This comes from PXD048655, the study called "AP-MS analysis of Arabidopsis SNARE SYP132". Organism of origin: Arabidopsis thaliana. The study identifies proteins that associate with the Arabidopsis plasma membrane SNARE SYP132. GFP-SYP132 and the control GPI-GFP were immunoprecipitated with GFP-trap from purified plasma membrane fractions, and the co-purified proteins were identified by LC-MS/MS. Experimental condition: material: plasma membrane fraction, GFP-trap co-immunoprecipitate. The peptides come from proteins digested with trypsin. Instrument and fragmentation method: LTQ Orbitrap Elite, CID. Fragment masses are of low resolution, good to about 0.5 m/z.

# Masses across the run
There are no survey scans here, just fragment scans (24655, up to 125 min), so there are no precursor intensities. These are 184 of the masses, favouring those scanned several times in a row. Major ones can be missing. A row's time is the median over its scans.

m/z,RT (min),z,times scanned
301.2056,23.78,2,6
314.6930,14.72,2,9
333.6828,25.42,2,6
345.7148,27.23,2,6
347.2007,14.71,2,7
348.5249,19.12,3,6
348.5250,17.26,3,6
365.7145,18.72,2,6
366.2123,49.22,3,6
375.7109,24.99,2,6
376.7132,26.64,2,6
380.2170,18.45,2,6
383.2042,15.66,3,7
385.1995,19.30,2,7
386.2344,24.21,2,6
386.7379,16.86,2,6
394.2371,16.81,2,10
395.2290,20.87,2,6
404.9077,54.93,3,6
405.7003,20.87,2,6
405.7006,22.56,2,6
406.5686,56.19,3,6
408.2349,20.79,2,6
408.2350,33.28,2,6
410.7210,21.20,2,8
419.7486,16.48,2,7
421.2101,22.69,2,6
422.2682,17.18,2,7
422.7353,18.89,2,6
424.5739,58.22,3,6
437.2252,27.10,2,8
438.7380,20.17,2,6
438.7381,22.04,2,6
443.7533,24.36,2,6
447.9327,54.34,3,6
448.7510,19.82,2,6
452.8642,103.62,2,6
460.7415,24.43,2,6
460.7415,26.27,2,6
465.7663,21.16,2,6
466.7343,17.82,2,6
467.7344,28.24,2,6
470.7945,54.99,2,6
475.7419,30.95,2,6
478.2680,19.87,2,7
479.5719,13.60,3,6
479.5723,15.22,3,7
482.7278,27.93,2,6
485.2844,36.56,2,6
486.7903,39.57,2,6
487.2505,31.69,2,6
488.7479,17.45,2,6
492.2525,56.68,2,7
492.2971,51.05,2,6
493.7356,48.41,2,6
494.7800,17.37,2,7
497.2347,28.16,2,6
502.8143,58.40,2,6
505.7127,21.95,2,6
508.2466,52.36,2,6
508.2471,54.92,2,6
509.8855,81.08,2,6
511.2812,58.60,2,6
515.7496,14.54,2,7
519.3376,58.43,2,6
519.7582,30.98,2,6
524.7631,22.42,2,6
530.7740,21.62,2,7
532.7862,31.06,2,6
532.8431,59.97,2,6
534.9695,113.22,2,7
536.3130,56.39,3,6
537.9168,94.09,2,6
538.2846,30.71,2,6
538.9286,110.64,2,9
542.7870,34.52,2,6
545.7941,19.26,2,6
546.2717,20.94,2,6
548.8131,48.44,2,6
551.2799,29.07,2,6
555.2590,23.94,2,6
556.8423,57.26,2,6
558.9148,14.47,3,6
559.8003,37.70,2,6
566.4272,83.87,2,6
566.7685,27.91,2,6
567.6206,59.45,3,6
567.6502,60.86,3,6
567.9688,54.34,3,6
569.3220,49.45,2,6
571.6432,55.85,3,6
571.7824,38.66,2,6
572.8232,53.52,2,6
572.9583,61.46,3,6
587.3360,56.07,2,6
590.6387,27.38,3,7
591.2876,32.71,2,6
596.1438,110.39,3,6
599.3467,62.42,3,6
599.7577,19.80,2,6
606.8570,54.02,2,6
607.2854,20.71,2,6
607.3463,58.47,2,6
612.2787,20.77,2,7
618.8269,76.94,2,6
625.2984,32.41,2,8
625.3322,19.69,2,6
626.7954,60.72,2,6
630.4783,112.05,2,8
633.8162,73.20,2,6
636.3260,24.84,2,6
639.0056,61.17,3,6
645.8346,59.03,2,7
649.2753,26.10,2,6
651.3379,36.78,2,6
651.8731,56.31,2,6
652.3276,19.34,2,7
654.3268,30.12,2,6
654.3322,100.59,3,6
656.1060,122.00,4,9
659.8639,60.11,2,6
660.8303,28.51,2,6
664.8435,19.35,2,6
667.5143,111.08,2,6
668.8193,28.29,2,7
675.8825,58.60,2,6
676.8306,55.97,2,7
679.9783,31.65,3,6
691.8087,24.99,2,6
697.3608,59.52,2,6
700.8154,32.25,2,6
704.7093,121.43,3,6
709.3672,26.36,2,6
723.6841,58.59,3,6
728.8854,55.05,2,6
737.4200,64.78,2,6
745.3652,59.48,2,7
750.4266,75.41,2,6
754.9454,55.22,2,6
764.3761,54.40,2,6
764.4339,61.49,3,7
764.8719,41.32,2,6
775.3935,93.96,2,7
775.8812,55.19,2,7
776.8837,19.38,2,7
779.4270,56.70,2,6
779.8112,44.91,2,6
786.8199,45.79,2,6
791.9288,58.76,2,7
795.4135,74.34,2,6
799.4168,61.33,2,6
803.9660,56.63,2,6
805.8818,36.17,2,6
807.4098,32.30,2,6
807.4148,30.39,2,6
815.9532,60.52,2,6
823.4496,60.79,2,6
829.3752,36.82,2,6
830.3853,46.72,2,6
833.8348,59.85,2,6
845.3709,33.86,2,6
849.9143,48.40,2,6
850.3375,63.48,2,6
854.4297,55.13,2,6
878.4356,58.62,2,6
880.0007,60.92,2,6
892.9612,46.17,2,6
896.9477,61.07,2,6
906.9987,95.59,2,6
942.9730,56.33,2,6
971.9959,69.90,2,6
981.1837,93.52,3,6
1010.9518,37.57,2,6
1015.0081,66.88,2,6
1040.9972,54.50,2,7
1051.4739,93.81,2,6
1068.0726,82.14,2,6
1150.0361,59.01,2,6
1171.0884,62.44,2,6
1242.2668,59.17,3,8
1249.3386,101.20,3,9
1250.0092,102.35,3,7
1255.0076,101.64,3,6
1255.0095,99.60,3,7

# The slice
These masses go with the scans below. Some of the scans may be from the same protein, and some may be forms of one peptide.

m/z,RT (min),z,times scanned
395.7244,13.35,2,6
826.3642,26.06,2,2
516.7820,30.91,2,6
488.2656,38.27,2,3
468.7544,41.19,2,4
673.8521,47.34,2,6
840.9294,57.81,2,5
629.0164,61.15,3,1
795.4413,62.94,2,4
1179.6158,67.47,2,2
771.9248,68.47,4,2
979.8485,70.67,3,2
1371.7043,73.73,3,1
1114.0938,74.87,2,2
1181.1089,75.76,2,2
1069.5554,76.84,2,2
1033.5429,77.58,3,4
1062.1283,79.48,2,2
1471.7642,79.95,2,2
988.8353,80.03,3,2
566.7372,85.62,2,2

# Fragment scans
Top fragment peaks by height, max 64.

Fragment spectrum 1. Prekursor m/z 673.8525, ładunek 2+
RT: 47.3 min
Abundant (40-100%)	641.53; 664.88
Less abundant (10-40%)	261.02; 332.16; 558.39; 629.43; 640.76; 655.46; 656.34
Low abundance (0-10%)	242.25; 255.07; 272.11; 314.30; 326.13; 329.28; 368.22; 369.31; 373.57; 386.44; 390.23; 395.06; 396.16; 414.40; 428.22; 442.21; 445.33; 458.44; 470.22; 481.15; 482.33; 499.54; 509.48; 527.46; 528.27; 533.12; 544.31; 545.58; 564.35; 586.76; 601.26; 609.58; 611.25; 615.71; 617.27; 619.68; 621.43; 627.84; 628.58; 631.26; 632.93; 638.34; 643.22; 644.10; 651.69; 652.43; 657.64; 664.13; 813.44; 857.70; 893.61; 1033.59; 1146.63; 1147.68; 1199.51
Explained peaks: 1199.51 y12, 445.33 b4, 499.54 y10-H2O^2, 261.02 b2 or y2, 332.16 b3 or y3, 664.88 precursor-H2O^2
Candidates:
- M[+15.9949]LALSLPSEGANK - about even
Protein: F15O4.11 (Q9LQH4), if the peptide is right

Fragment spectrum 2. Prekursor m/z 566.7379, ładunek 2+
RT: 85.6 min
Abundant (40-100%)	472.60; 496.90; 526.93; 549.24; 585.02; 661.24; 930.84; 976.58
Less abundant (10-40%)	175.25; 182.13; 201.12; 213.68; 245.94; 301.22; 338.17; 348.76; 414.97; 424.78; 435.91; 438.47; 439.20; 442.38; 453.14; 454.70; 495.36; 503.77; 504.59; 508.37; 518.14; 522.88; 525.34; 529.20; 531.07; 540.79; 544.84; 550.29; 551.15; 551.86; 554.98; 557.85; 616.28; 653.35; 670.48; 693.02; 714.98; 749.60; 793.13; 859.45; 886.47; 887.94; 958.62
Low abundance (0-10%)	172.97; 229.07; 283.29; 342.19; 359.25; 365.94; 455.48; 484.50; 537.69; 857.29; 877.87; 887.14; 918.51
Explained peaks: no assignments
Candidates: no confident match

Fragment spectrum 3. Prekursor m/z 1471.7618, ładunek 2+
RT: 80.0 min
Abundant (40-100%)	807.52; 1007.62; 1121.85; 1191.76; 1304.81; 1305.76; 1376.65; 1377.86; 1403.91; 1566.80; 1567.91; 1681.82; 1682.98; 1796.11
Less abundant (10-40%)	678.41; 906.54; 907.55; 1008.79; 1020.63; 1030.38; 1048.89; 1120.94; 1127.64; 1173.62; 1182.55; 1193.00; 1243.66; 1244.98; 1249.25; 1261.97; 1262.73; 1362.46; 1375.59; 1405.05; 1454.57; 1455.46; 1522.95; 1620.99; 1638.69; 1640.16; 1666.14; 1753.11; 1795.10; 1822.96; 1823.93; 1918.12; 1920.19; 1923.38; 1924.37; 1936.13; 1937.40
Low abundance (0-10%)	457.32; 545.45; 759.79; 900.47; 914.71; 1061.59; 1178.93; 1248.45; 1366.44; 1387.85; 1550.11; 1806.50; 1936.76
Explained peaks: 678.41 y5, 807.52 y6, 1007.62 y8, 1191.76 y10, 1304.81 y11, 1403.91 y12, 1566.80 y13, 1681.82 y14, 1795.10 y15, 1020.63 b9, 1376.65 b12, 1822.96 b16, 1936.13 b17, 1243.66 b11-H2O, 1620.99 b14-H2O, 1918.12 b17-H2O, 906.54 b8 or y7, 1008.79 y8 M+1, 1305.76 y11 M+1, 1405.05 y12 M+1, 1567.91 y13 M+1, 1682.98 y14 M+1, 1823.93 b16 M+1
Candidates:
- YGLLDESQNKLDYVLALTVENFLER - almost certain
Protein: Small ribosomal subunit protein uS4z (RPS9B, Q9LXG1)

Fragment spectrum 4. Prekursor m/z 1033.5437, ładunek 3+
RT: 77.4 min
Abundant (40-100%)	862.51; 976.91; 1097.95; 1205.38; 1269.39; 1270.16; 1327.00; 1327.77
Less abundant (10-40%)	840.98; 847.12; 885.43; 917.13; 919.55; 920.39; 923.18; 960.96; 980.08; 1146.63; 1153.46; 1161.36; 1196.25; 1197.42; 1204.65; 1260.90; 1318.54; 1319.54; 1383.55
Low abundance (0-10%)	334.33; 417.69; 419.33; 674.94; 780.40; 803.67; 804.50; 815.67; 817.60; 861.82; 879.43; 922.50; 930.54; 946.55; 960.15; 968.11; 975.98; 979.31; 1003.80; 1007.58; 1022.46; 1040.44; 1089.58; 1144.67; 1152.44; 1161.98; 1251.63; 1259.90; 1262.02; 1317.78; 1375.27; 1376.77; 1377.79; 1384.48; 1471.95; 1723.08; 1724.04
Explained peaks: 417.69 y6^2, 780.40 y13^2, 1723.08 y14, 919.55 y15^2, 975.98 y16^2, 1040.44 y17^2, 1161.36 y19^2, 1204.65 y20^2, 803.67 y20^3, 1269.39 y21^2, 1327.00 y22^2, 1383.55 y23^2, 979.31 y25^3, 334.33 b3, 1376.77 b12, 946.55 y7-NH3, 1146.63 y9-NH3, 1317.78 y22-H2O^2, 419.33 a4, 1377.79 b12 M+1, 1724.04 y14 M+1
Candidates:
- YGLLDESQNKLDYVLALTVENFLERR - almost certain
Protein: Small ribosomal subunit protein uS4z (RPS9B, Q9LXG1)

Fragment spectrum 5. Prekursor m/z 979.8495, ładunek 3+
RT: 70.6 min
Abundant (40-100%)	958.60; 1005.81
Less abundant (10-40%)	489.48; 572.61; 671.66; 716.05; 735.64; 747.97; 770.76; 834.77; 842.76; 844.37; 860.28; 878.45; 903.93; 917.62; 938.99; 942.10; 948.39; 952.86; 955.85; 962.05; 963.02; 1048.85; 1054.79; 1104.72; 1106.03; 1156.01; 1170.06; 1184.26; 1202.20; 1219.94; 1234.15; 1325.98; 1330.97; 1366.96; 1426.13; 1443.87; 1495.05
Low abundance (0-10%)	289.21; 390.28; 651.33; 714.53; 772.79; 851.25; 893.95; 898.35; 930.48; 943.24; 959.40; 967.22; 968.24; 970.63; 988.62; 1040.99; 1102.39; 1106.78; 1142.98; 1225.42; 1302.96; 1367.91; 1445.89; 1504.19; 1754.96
Explained peaks: 289.21 y3, 390.28 y4, 489.48 y5, 735.64 y7, 834.77 y8, 1005.81 y10, 1104.72 y11, 1219.94 y12, 1366.96 y13, 1495.05 y14, 747.97 y14^2, 1754.96 y16, 878.45 y16^2, 1048.85 y19^2, 1170.06 y21^2, 903.93 y24^3, 714.53 b6, 842.76 b7, 955.85 b8, 1054.79 b9, 1330.97 b11, 1443.87 b12, 860.28 b14^2, 917.62 b15^2, 967.22 b16^2, 1102.39 b19^2, 988.62 y10-NH3, 1426.13 b12-H2O, 851.25 b14-H2O^2, 1142.98 b20-H2O^2, 572.61 a5, 1302.96 a11, 942.10 y17^2 or y25^3, 1367.91 y13 M+1
Candidates:
- LDLEENKIVEFIKFDVGNVVM[+15.9949]VTGGR - almost certain
Protein: Small ribosomal subunit protein eS4z (RPS4A, Q93VH9) (or a close relative)

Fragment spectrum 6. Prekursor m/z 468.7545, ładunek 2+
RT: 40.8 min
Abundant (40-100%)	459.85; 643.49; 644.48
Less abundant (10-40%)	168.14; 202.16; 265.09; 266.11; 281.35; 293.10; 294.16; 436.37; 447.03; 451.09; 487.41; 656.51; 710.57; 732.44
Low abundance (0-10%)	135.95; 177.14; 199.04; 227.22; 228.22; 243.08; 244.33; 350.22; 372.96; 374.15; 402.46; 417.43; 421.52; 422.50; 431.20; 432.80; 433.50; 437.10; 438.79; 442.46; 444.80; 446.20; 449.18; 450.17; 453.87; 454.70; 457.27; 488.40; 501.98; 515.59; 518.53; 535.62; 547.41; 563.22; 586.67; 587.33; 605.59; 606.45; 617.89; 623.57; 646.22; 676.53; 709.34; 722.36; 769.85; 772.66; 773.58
Explained peaks: no assignments
Candidates: not identified

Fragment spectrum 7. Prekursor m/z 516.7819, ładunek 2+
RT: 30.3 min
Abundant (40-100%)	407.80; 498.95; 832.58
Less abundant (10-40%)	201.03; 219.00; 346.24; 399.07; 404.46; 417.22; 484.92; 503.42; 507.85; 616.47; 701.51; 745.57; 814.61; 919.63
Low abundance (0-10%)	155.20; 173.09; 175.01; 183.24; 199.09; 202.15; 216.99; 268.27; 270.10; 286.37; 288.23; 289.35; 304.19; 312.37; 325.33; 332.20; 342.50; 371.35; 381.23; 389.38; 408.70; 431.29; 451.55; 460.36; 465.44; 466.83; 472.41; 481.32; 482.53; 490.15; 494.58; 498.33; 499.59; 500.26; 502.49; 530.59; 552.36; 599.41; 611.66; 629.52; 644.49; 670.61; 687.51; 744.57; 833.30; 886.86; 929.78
Explained peaks: 289.35 y3, 404.46 y4, 503.42 y5, 616.47 y6, 745.57 y7, 832.58 y8, 919.63 y9, 460.36 y9^2, 417.22 b4, 629.52 b6, 744.57 b7, 407.80 y8-H2O^2, 183.24 b2-H2O, 389.38 a4, 507.85 precursor-H2O^2
Candidates:
- LSSELVDAAK - almost certain
Protein: Small ribosomal subunit protein uS7cz/uS7cy (rps7-A, P61841)

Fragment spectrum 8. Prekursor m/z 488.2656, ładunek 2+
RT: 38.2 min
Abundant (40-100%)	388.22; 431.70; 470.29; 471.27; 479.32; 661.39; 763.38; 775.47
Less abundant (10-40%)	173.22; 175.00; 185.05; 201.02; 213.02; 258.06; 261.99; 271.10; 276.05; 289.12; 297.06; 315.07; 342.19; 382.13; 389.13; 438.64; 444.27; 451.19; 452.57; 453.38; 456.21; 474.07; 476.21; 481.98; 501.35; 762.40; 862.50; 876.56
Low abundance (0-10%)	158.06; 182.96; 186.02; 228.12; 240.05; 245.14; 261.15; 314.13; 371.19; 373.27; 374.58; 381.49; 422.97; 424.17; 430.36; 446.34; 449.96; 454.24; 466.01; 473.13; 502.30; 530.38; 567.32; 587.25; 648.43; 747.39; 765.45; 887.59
Explained peaks: 175.00 y1, 289.12 y2, 388.22 y3, 501.35 y4, 648.43 y5, 763.38 y6, 382.13 y6^2, 862.50 y7, 431.70 y7^2, 213.02 b2, 158.06 y1-NH3, 271.10 y2-H2O, 371.19 y3-NH3, 185.05 a2, 479.32 precursor-H2O^2, 389.13 y3 M+1
Candidates:
- LVN[+0.9840]M[+15.9949]LVNR - about even
- LVNM[+15.9949]LVN[+0.9840]R - less likely
Same sequence; the site is what is uncertain.
Protein: Small ribosomal subunit protein uS7cz/uS7cy (rps7-A, P61841)

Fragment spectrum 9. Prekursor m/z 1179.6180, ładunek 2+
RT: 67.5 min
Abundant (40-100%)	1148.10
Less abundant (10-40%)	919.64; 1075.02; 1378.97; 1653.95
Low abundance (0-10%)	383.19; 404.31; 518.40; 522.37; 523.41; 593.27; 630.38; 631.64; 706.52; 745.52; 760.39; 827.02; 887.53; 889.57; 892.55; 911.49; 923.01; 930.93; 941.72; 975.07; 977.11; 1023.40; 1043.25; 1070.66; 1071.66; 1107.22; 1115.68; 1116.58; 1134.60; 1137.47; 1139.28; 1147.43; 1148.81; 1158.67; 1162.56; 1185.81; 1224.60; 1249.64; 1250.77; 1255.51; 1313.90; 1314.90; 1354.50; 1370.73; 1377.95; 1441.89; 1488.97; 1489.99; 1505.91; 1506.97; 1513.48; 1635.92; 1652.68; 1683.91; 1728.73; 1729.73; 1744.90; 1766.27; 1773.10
Explained peaks: 404.31 y4, 630.38 y6, 745.52 y7, 1134.60 y10, 1249.64 y11, 1505.91 y13, 827.02 y14^2, 1075.02 y19^2, 522.37 b5, 593.27 b6, 1224.60 b11, 1728.73 b15, 1116.58 y10-H2O, 1635.92 y14-NH3, 1250.77 y11 M+1, 1729.73 b15 M+1
Candidates:
- [-17.0265]-QVPVDAIFQKDEM[+15.9949]IDIIGVTK - almost certain
Protein: Large ribosomal subunit protein uL3y (ARP2, P22738)

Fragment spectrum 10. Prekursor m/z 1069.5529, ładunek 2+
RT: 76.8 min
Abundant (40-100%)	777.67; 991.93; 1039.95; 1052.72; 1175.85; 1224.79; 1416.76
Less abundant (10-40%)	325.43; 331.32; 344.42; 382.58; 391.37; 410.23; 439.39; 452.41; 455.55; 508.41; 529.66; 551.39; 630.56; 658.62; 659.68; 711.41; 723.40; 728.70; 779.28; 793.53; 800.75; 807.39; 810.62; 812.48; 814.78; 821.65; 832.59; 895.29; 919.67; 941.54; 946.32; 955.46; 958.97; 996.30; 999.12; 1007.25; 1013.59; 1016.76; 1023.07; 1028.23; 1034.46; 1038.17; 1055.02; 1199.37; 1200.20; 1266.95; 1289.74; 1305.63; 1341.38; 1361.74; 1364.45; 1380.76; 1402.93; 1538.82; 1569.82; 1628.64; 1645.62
Explained peaks: 551.39 y5, 777.67 y7, 991.93 y9, 1175.85 y11, 1416.76 y14, 793.53 b8, 1034.46 b11, 1361.74 b14, 832.59 b9-H2O
Candidates:
- SVSADDFAGIALLTLIGAEM[+15.9949]K - highly likely
Protein: Phosphatidylserine decarboxylase proenzyme 3 (PSD3, A4GNA8)

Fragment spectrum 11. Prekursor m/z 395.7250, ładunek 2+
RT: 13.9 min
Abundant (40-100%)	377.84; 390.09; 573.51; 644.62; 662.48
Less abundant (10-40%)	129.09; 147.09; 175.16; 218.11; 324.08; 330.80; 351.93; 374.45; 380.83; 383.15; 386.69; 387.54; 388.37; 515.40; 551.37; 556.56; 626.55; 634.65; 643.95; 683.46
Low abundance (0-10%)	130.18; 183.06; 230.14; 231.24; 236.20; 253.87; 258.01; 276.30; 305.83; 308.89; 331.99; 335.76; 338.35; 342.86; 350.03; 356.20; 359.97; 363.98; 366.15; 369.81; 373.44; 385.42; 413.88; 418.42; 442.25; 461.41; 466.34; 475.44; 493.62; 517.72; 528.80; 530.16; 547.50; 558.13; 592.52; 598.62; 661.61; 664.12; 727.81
Explained peaks: 147.09 y1, 218.11 y2, 547.50 y5, 573.51 b5, 356.20 b3-NH3, 442.25 b4-H2O, 129.09 a1 or y1-H2O, 386.69 precursor-H2O^2
Candidates:
- RSESLAK - highly likely

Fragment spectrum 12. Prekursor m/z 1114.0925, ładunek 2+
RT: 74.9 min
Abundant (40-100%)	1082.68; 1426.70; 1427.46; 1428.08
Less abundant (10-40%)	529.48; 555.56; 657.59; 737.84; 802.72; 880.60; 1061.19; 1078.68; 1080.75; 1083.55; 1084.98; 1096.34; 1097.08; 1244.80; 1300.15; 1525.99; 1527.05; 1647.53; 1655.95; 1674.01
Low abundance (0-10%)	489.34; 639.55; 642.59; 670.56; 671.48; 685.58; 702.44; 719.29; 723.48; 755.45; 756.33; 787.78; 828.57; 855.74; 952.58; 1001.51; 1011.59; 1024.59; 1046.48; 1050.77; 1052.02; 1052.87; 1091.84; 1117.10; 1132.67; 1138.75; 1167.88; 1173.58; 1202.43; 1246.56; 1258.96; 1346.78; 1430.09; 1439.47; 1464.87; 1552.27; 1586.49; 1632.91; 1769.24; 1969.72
Explained peaks: 642.59 y5, 755.45 y6, 1426.70 y12, 1525.99 y13, 702.44 b7, 1132.67 b11, 1246.56 b12, 1078.68 y9-NH3, 880.60 b9-H2O, 1655.95 b16-NH3, 555.56 y4 or b6-H2O
Candidates:
- LGAAM[+15.9949]LEVPYANLLLSFNFK - highly likely
Protein: Cytochrome P450 83A1 (CYP83A1, P48421)

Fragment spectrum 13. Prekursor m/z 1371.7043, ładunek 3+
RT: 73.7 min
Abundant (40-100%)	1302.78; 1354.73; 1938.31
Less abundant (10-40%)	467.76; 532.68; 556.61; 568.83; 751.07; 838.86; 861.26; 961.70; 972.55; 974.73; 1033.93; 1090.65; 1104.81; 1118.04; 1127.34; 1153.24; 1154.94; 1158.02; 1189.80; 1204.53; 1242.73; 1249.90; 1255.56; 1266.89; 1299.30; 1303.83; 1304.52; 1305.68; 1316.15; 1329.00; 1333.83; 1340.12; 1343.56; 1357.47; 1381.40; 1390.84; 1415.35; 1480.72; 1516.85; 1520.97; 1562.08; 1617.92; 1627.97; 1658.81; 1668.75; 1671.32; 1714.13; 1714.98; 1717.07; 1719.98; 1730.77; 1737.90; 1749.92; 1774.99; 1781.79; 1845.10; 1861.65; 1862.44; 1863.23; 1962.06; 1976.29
Explained peaks: 961.70 y8, 1189.80 y10, 1302.78 y11, 1627.97 y14, 1562.08 y28^2, 1104.81 b10, 1033.93 b19^2, 1845.10 y16-NH3, 974.73 b9-NH3, 1303.83 y11 M+1
Candidates:
- LGIRPFSYGLVVQSVYDNGSVFSPEVLDLTEDQLVEK - highly likely
Protein: Large ribosomal subunit protein uL10y (RPP0B, Q42112) (or a close relative)

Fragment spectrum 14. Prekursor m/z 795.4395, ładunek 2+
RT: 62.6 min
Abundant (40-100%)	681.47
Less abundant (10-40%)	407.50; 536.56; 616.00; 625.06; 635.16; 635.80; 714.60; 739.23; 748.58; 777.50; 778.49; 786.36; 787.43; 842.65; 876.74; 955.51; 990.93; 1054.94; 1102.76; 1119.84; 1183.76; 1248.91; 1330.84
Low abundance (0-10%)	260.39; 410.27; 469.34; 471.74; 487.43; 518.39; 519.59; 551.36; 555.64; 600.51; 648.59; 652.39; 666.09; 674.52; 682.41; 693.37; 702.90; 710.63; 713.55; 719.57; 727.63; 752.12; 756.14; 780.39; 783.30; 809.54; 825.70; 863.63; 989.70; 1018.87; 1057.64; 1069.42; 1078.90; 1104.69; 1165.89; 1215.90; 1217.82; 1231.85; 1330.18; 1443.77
Compared with scan 5, the neutral mass is about 1347.66 Da lighter. Recurring here: scan 5's b6, b7, b8, b9, b11 and b12. Moved by the same mass: scan 5's y16 to 407.50 (y3 here).
Explained peaks: 260.39 y2, 407.50 y3, 536.56 y4, 635.80 y5, 748.58 y6, 876.74 y7, 990.93 y8, 1119.84 y9, 1248.91 y10, 625.06 y10^2, 681.47 y11^2, 739.23 y12^2, 600.51 b5, 714.60 b6, 842.65 b7, 955.51 b8, 1054.94 b9, 1183.76 b10, 1330.84 b11, 1443.77 b12, 518.39 y4-H2O, 1102.76 y9-NH3, 1231.85 y10-NH3, 616.00 y10-H2O^2, 825.70 b7-NH3, 1165.89 b10-H2O
Candidates:
- LDLEENKIVEFIK - almost certain
Protein: Small ribosomal subunit protein eS4z (RPS4A, Q93VH9) (or a close relative)

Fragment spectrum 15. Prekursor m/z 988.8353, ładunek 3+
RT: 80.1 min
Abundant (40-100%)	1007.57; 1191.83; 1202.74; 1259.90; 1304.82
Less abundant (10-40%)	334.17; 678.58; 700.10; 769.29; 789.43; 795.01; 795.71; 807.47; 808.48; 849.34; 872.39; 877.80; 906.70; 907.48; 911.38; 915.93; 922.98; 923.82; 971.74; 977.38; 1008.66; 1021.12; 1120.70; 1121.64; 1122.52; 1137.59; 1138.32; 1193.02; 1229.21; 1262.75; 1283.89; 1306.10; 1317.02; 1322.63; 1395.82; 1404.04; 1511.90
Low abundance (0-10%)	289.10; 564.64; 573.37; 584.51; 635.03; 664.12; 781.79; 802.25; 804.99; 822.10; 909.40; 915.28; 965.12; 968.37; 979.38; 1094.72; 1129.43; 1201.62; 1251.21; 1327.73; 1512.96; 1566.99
Relative to scan 3, the neutral mass is about 21.98 Da heavier. Shared peaks include scan 3's y5, y6, y8, y10, y11, y12 and y13.
Explained peaks: 564.64 y4, 678.58 y5, 807.47 y6, 1007.57 y8, 1120.70 y9, 1191.83 y10, 1304.82 y11, 1404.04 y12, 1566.99 y13, 909.40 y15^2, 1137.59 y19^2, 1259.90 y21^2, 915.93 y23^3, 334.17 b3, 700.10 b12^2, 781.79 b13^2, 922.98 b16^2, 1395.82 b24^2, 789.43 y6-H2O, 822.10 b14-H2O^2, 906.70 y7 or b8, 1021.12 b18-H2O^2 or y17-H2O^2, 808.48 y6 M+1, 1008.66 y8 M+1, 1193.02 y10 M+1
Candidates:
- YGLLDESQNKLDYVLALTVENFLER plus a sodium ion in place of a proton (+21.982 Da), site not determined - highly likely
Protein: Small ribosomal subunit protein uS4z (RPS9B, Q9LXG1)

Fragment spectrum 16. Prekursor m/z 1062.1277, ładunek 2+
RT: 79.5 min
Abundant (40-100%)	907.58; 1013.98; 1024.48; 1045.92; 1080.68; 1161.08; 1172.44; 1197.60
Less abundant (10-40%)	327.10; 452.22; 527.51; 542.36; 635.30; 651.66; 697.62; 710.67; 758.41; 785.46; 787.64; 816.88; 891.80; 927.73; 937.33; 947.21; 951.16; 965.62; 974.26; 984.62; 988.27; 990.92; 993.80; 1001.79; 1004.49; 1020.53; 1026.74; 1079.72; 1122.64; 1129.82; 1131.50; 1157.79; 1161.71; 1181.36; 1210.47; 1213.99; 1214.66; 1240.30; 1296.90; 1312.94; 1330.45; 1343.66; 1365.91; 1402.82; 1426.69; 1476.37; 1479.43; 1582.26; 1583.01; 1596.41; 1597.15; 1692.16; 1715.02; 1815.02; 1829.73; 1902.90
Explained peaks: 527.51 y5, 697.62 y7, 1583.01 y15, 327.10 b3, 1426.69 b13, 1597.15 b15, 1365.91 y13-NH3, 907.58 b9-H2O, 1296.90 b12-NH3, 1692.16 b16-H2O, 1157.79 a11
Candidates:
- TQPLTISAILM[+15.9949]QIAVLPIGK - about even
Protein: Oligopeptide transporter 3 (OPT3, O23482), if the peptide is right

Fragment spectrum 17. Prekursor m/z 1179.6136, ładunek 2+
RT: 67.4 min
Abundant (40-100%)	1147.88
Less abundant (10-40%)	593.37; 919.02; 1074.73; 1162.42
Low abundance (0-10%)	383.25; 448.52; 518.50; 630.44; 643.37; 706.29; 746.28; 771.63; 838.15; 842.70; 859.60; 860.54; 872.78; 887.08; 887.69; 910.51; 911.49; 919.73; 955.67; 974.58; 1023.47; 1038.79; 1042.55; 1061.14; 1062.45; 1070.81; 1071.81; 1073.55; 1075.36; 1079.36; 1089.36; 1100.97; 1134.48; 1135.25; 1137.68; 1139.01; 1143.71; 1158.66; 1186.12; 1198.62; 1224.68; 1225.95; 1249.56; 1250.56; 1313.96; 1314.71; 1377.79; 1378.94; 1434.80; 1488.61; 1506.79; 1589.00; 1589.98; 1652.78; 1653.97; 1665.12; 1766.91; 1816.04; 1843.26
The same precursor as scan 9 and at about the same time. The peaks in common include scan 9's b6, b11, y6, y10, y11 and y19^2.
Explained peaks: 630.44 y6, 1134.48 y10, 1249.56 y11, 1377.79 y12, 1652.78 y14, 919.02 y16^2, 1074.73 y19^2, 593.37 b6, 706.29 b7, 1224.68 b11, 1653.97 y14 M+1
Candidates:
- [-17.0265]-QVPVDAIFQKDEM[+15.9949]IDIIGVTK - highly likely
Protein: Large ribosomal subunit protein uL3y (ARP2, P22738)

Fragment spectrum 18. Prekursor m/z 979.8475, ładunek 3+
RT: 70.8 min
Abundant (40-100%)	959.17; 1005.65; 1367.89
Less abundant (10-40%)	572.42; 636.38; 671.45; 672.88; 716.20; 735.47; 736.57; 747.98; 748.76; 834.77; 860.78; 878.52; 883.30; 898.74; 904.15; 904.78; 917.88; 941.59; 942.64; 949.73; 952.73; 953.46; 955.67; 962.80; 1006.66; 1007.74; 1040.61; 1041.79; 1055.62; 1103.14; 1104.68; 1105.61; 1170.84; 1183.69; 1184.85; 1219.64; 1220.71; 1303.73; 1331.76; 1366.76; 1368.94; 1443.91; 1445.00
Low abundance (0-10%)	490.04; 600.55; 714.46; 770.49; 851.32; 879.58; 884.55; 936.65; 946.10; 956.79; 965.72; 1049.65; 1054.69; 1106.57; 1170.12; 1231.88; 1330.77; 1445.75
Same precursor as scan 5 and at about the same time. Recurring here: scan 5's b12, b15^2, y7, y10, y11, y12, y13 and y14^2.
Explained peaks: 636.38 y6, 735.47 y7, 1005.65 y10, 1104.68 y11, 1219.64 y12, 1366.76 y13, 747.98 y14^2, 714.46 b6, 955.67 b8, 1054.69 b9, 1183.69 b10, 1330.77 b11, 1443.91 b12, 917.88 b15^2, 572.42 a5, 736.57 y7 M+1, 1006.66 y10 M+1, 1105.61 y11 M+1, 1184.85 b10 M+1, 1445.00 b12 M+1
Candidates:
- LDLEENKIVEFIKFDVGNVVM[+15.9949]VTGGR - almost certain
Protein: Small ribosomal subunit protein eS4z (RPS4A, Q93VH9) (or a close relative)

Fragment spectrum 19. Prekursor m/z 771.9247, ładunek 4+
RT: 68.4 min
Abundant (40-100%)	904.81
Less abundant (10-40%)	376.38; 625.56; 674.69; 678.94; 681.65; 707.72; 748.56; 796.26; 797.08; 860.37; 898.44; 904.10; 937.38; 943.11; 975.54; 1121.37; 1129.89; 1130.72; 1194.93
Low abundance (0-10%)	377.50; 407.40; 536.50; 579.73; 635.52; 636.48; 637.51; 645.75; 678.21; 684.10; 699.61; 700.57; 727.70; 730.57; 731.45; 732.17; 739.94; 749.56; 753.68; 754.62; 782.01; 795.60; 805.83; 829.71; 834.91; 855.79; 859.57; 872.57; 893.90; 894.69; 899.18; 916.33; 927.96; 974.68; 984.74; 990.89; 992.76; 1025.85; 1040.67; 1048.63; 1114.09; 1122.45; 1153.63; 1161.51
Against scan 14, this peptide measures about 1494.81 Da heavier. The peaks in common include that scan's y3, y4, y5 and y11^2.
Explained peaks: 407.40 y3, 536.50 y4, 635.52 y5, 681.65 y11^2, 795.60 y13^2, 916.33 y15^2, 1129.89 y19^2, 904.10 y23^3, 376.38 b3, 1153.63 b10, 748.56 y6 or b13^2, 796.26 y20^3 or b14-H2O^2
Candidates:
- YPDPLIKPNDTIKLDLEENKIVEFIK - almost certain
Protein: Small ribosomal subunit protein eS4z (RPS4A, Q93VH9) (or a close relative)

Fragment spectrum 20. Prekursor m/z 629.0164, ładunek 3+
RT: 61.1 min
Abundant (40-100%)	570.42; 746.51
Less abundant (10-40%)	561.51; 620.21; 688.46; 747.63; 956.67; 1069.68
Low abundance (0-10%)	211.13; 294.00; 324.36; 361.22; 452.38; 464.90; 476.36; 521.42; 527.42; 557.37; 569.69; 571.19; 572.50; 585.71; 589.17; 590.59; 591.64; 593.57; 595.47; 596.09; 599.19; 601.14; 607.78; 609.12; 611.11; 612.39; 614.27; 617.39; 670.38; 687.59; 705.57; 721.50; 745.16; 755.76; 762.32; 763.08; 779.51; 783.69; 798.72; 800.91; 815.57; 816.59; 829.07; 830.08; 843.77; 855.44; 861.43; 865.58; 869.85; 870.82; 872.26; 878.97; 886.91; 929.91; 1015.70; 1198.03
Explained peaks: 361.22 y3, 476.36 y4, 688.46 y6, 816.59 y7, 570.42 y10^2, 746.51 b6, 956.67 b8, 1069.68 b9, 705.57 b12^2, 763.08 b13^2, 670.38 y6-H2O, 561.51 y10-H2O^2, 815.57 a7, 747.63 b6 M+1
Candidates:
- TIRYPDPLIKPN[+0.9840]DTIK - highly likely
Protein: Small ribosomal subunit protein eS4z (RPS4A, Q93VH9) (or a close relative)

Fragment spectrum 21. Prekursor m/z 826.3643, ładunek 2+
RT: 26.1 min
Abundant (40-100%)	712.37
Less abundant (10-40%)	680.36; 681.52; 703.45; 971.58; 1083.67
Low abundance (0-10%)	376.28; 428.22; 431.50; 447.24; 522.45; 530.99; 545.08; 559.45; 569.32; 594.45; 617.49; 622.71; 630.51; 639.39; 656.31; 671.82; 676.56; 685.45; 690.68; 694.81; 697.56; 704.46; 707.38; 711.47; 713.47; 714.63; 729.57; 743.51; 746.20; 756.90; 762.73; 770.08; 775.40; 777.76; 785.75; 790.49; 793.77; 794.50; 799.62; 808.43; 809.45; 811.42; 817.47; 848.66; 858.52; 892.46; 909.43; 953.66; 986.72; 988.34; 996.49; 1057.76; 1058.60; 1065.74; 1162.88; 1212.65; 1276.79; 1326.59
Explained peaks: 376.28 y3, 594.45 y5, 681.52 y6, 794.50 y7, 996.49 y9, 1083.67 y10, 1212.65 y11, 712.37 y13^2, 770.08 y14^2, 858.52 b8, 971.58 b9, 1065.74 y10-H2O, 703.45 y13-H2O^2, 817.47 precursor-H2O^2
Candidates:
- LDPNESSDISM[+15.9949]ANSR - almost certain
Protein: Large ribosomal subunit protein eL19x (RPL19A, Q9SRX2)

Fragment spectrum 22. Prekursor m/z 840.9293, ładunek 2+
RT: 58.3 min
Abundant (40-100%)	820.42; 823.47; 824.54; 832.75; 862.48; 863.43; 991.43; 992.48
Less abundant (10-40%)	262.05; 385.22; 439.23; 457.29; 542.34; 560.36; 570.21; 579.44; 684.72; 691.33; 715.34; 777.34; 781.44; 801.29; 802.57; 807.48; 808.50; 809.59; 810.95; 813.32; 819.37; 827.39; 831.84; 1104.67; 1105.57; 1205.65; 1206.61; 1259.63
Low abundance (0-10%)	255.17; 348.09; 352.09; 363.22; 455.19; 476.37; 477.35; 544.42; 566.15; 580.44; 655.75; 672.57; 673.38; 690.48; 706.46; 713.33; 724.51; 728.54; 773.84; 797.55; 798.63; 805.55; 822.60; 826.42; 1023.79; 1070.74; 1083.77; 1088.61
Explained peaks: 262.05 y2, 363.22 y3, 862.48 y7, 991.43 y8, 1104.67 y9, 348.09 b3, 690.48 b6, 819.37 b7, 560.36 b5-NH3, 672.57 b6-H2O, 673.38 b6-NH3, 476.37 y4 or b4, 1205.65 y10 or b10, 831.84 precursor-H2O^2, 863.43 y7 M+1
Candidates:
- YALQTLEPAW[+31.9898]ITSR - highly likely
Protein: Large ribosomal subunit protein uL16c (rpl16, P56793) (or a close relative)

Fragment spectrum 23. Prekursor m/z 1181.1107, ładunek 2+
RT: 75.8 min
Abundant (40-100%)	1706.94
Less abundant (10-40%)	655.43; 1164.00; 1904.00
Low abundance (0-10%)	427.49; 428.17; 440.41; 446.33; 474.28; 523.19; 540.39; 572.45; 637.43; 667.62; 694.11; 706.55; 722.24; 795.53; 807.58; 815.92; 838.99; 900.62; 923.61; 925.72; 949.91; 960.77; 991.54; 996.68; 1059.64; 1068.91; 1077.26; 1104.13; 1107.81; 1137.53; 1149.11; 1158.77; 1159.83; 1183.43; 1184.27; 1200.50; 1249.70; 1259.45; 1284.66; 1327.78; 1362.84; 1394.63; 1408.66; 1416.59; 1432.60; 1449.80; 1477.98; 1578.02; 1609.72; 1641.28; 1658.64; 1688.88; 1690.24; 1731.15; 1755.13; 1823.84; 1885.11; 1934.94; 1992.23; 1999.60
Explained peaks: 572.45 y5, 1059.64 y9, 1706.94 y15, 1934.94 y17, 1992.23 y18, 996.68 y18^2, 1104.13 y20^2, 540.39 b6, 655.43 b7, 1449.80 b14, 1904.00 b18, 440.41 y4-H2O, 1688.88 y15-H2O, 523.19 b6-NH3, 637.43 b7-H2O, 1137.53 b12-H2O, 1284.66 b13-H2O, 1432.60 b14-NH3
Candidates:
- PGNTGLDPSQTSFFQVLNIPTK - almost certain
Protein: Large ribosomal subunit protein uL10y (RPP0B, Q42112) (or a close relative)

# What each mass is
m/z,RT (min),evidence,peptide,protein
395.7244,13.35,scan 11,RSESLAK,-
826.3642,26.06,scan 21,LDPNESSDISM[+15.9949]ANSR,RPL19A
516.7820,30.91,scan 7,LSSELVDAAK,rps7-A
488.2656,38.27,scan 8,LVN[+0.9840]M[+15.9949]LVNR (site uncertain),rps7-A
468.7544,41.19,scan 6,unknown,-
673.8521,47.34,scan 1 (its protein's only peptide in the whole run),M[+15.9949]LALSLPSEGANK (only a guess),"F15O4.11 (Q9LQH4), if the peptide is right (rests on one peptide)"
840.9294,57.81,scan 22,YALQTLEPAW[+31.9898]ITSR,rpl16 (or a close relative)
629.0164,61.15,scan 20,TIRYPDPLIKPN[+0.9840]DTIK,RPS4A (or a close relative)
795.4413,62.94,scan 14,LDLEENKIVEFIK,RPS4A (or a close relative)
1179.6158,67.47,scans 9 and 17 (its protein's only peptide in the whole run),[-17.0265]-QVPVDAIFQKDEM[+15.9949]IDIIGVTK,ARP2 (rests on one peptide)
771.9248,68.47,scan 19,YPDPLIKPNDTIKLDLEENKIVEFIK,RPS4A (or a close relative)
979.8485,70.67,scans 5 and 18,LDLEENKIVEFIKFDVGNVVM[+15.9949]VTGGR,RPS4A (or a close relative)
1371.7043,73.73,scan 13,LGIRPFSYGLVVQSVYDNGSVFSPEVLDLTEDQLVEK,RPP0B (or a close relative)
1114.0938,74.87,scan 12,LGAAM[+15.9949]LEVPYANLLLSFNFK,CYP83A1
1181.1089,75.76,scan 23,PGNTGLDPSQTSFFQVLNIPTK,RPP0B (or a close relative)
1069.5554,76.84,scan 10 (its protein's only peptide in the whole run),SVSADDFAGIALLTLIGAEM[+15.9949]K,PSD3 (rests on one peptide)
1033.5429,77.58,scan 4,YGLLDESQNKLDYVLALTVENFLERR,RPS9B
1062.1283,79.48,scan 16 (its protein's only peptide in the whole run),TQPLTISAILM[+15.9949]QIAVLPIGK (only a guess),"OPT3, if the peptide is right (rests on one peptide)"
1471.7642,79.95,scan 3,YGLLDESQNKLDYVLALTVENFLER,RPS9B
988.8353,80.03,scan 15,YGLLDESQNKLDYVLALTVENFLER with a sodium ion in place of a proton (+21.982 Da) (unlocalised),RPS9B
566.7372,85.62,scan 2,unknown,-

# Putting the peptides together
- Scans 3, 4 and 15: 2 peptides of Small ribosomal subunit protein uS4z (RPS9B, Q9LXG1). These scans cover residues 85-110 of its 198 residues.
- Scans 5, 14, 18, 19 and 20: 4 peptides of Small ribosomal subunit protein eS4z (RPS4A, Q93VH9). These scans cover residues 146-187 of its 261 residues. Each could also come from a close relative.
- Scans 7 and 8: 2 peptides of Small ribosomal subunit protein uS7cz/uS7cy (rps7-A, P61841). These scans cover residues 22-29 and 120-129 of its 155 residues.
- Scans 13 and 23: 2 peptides of Large ribosomal subunit protein uL10y (RPP0B, Q42112). These scans cover residues 127-148 and 180-216 of its 320 residues. Each could also come from a close relative.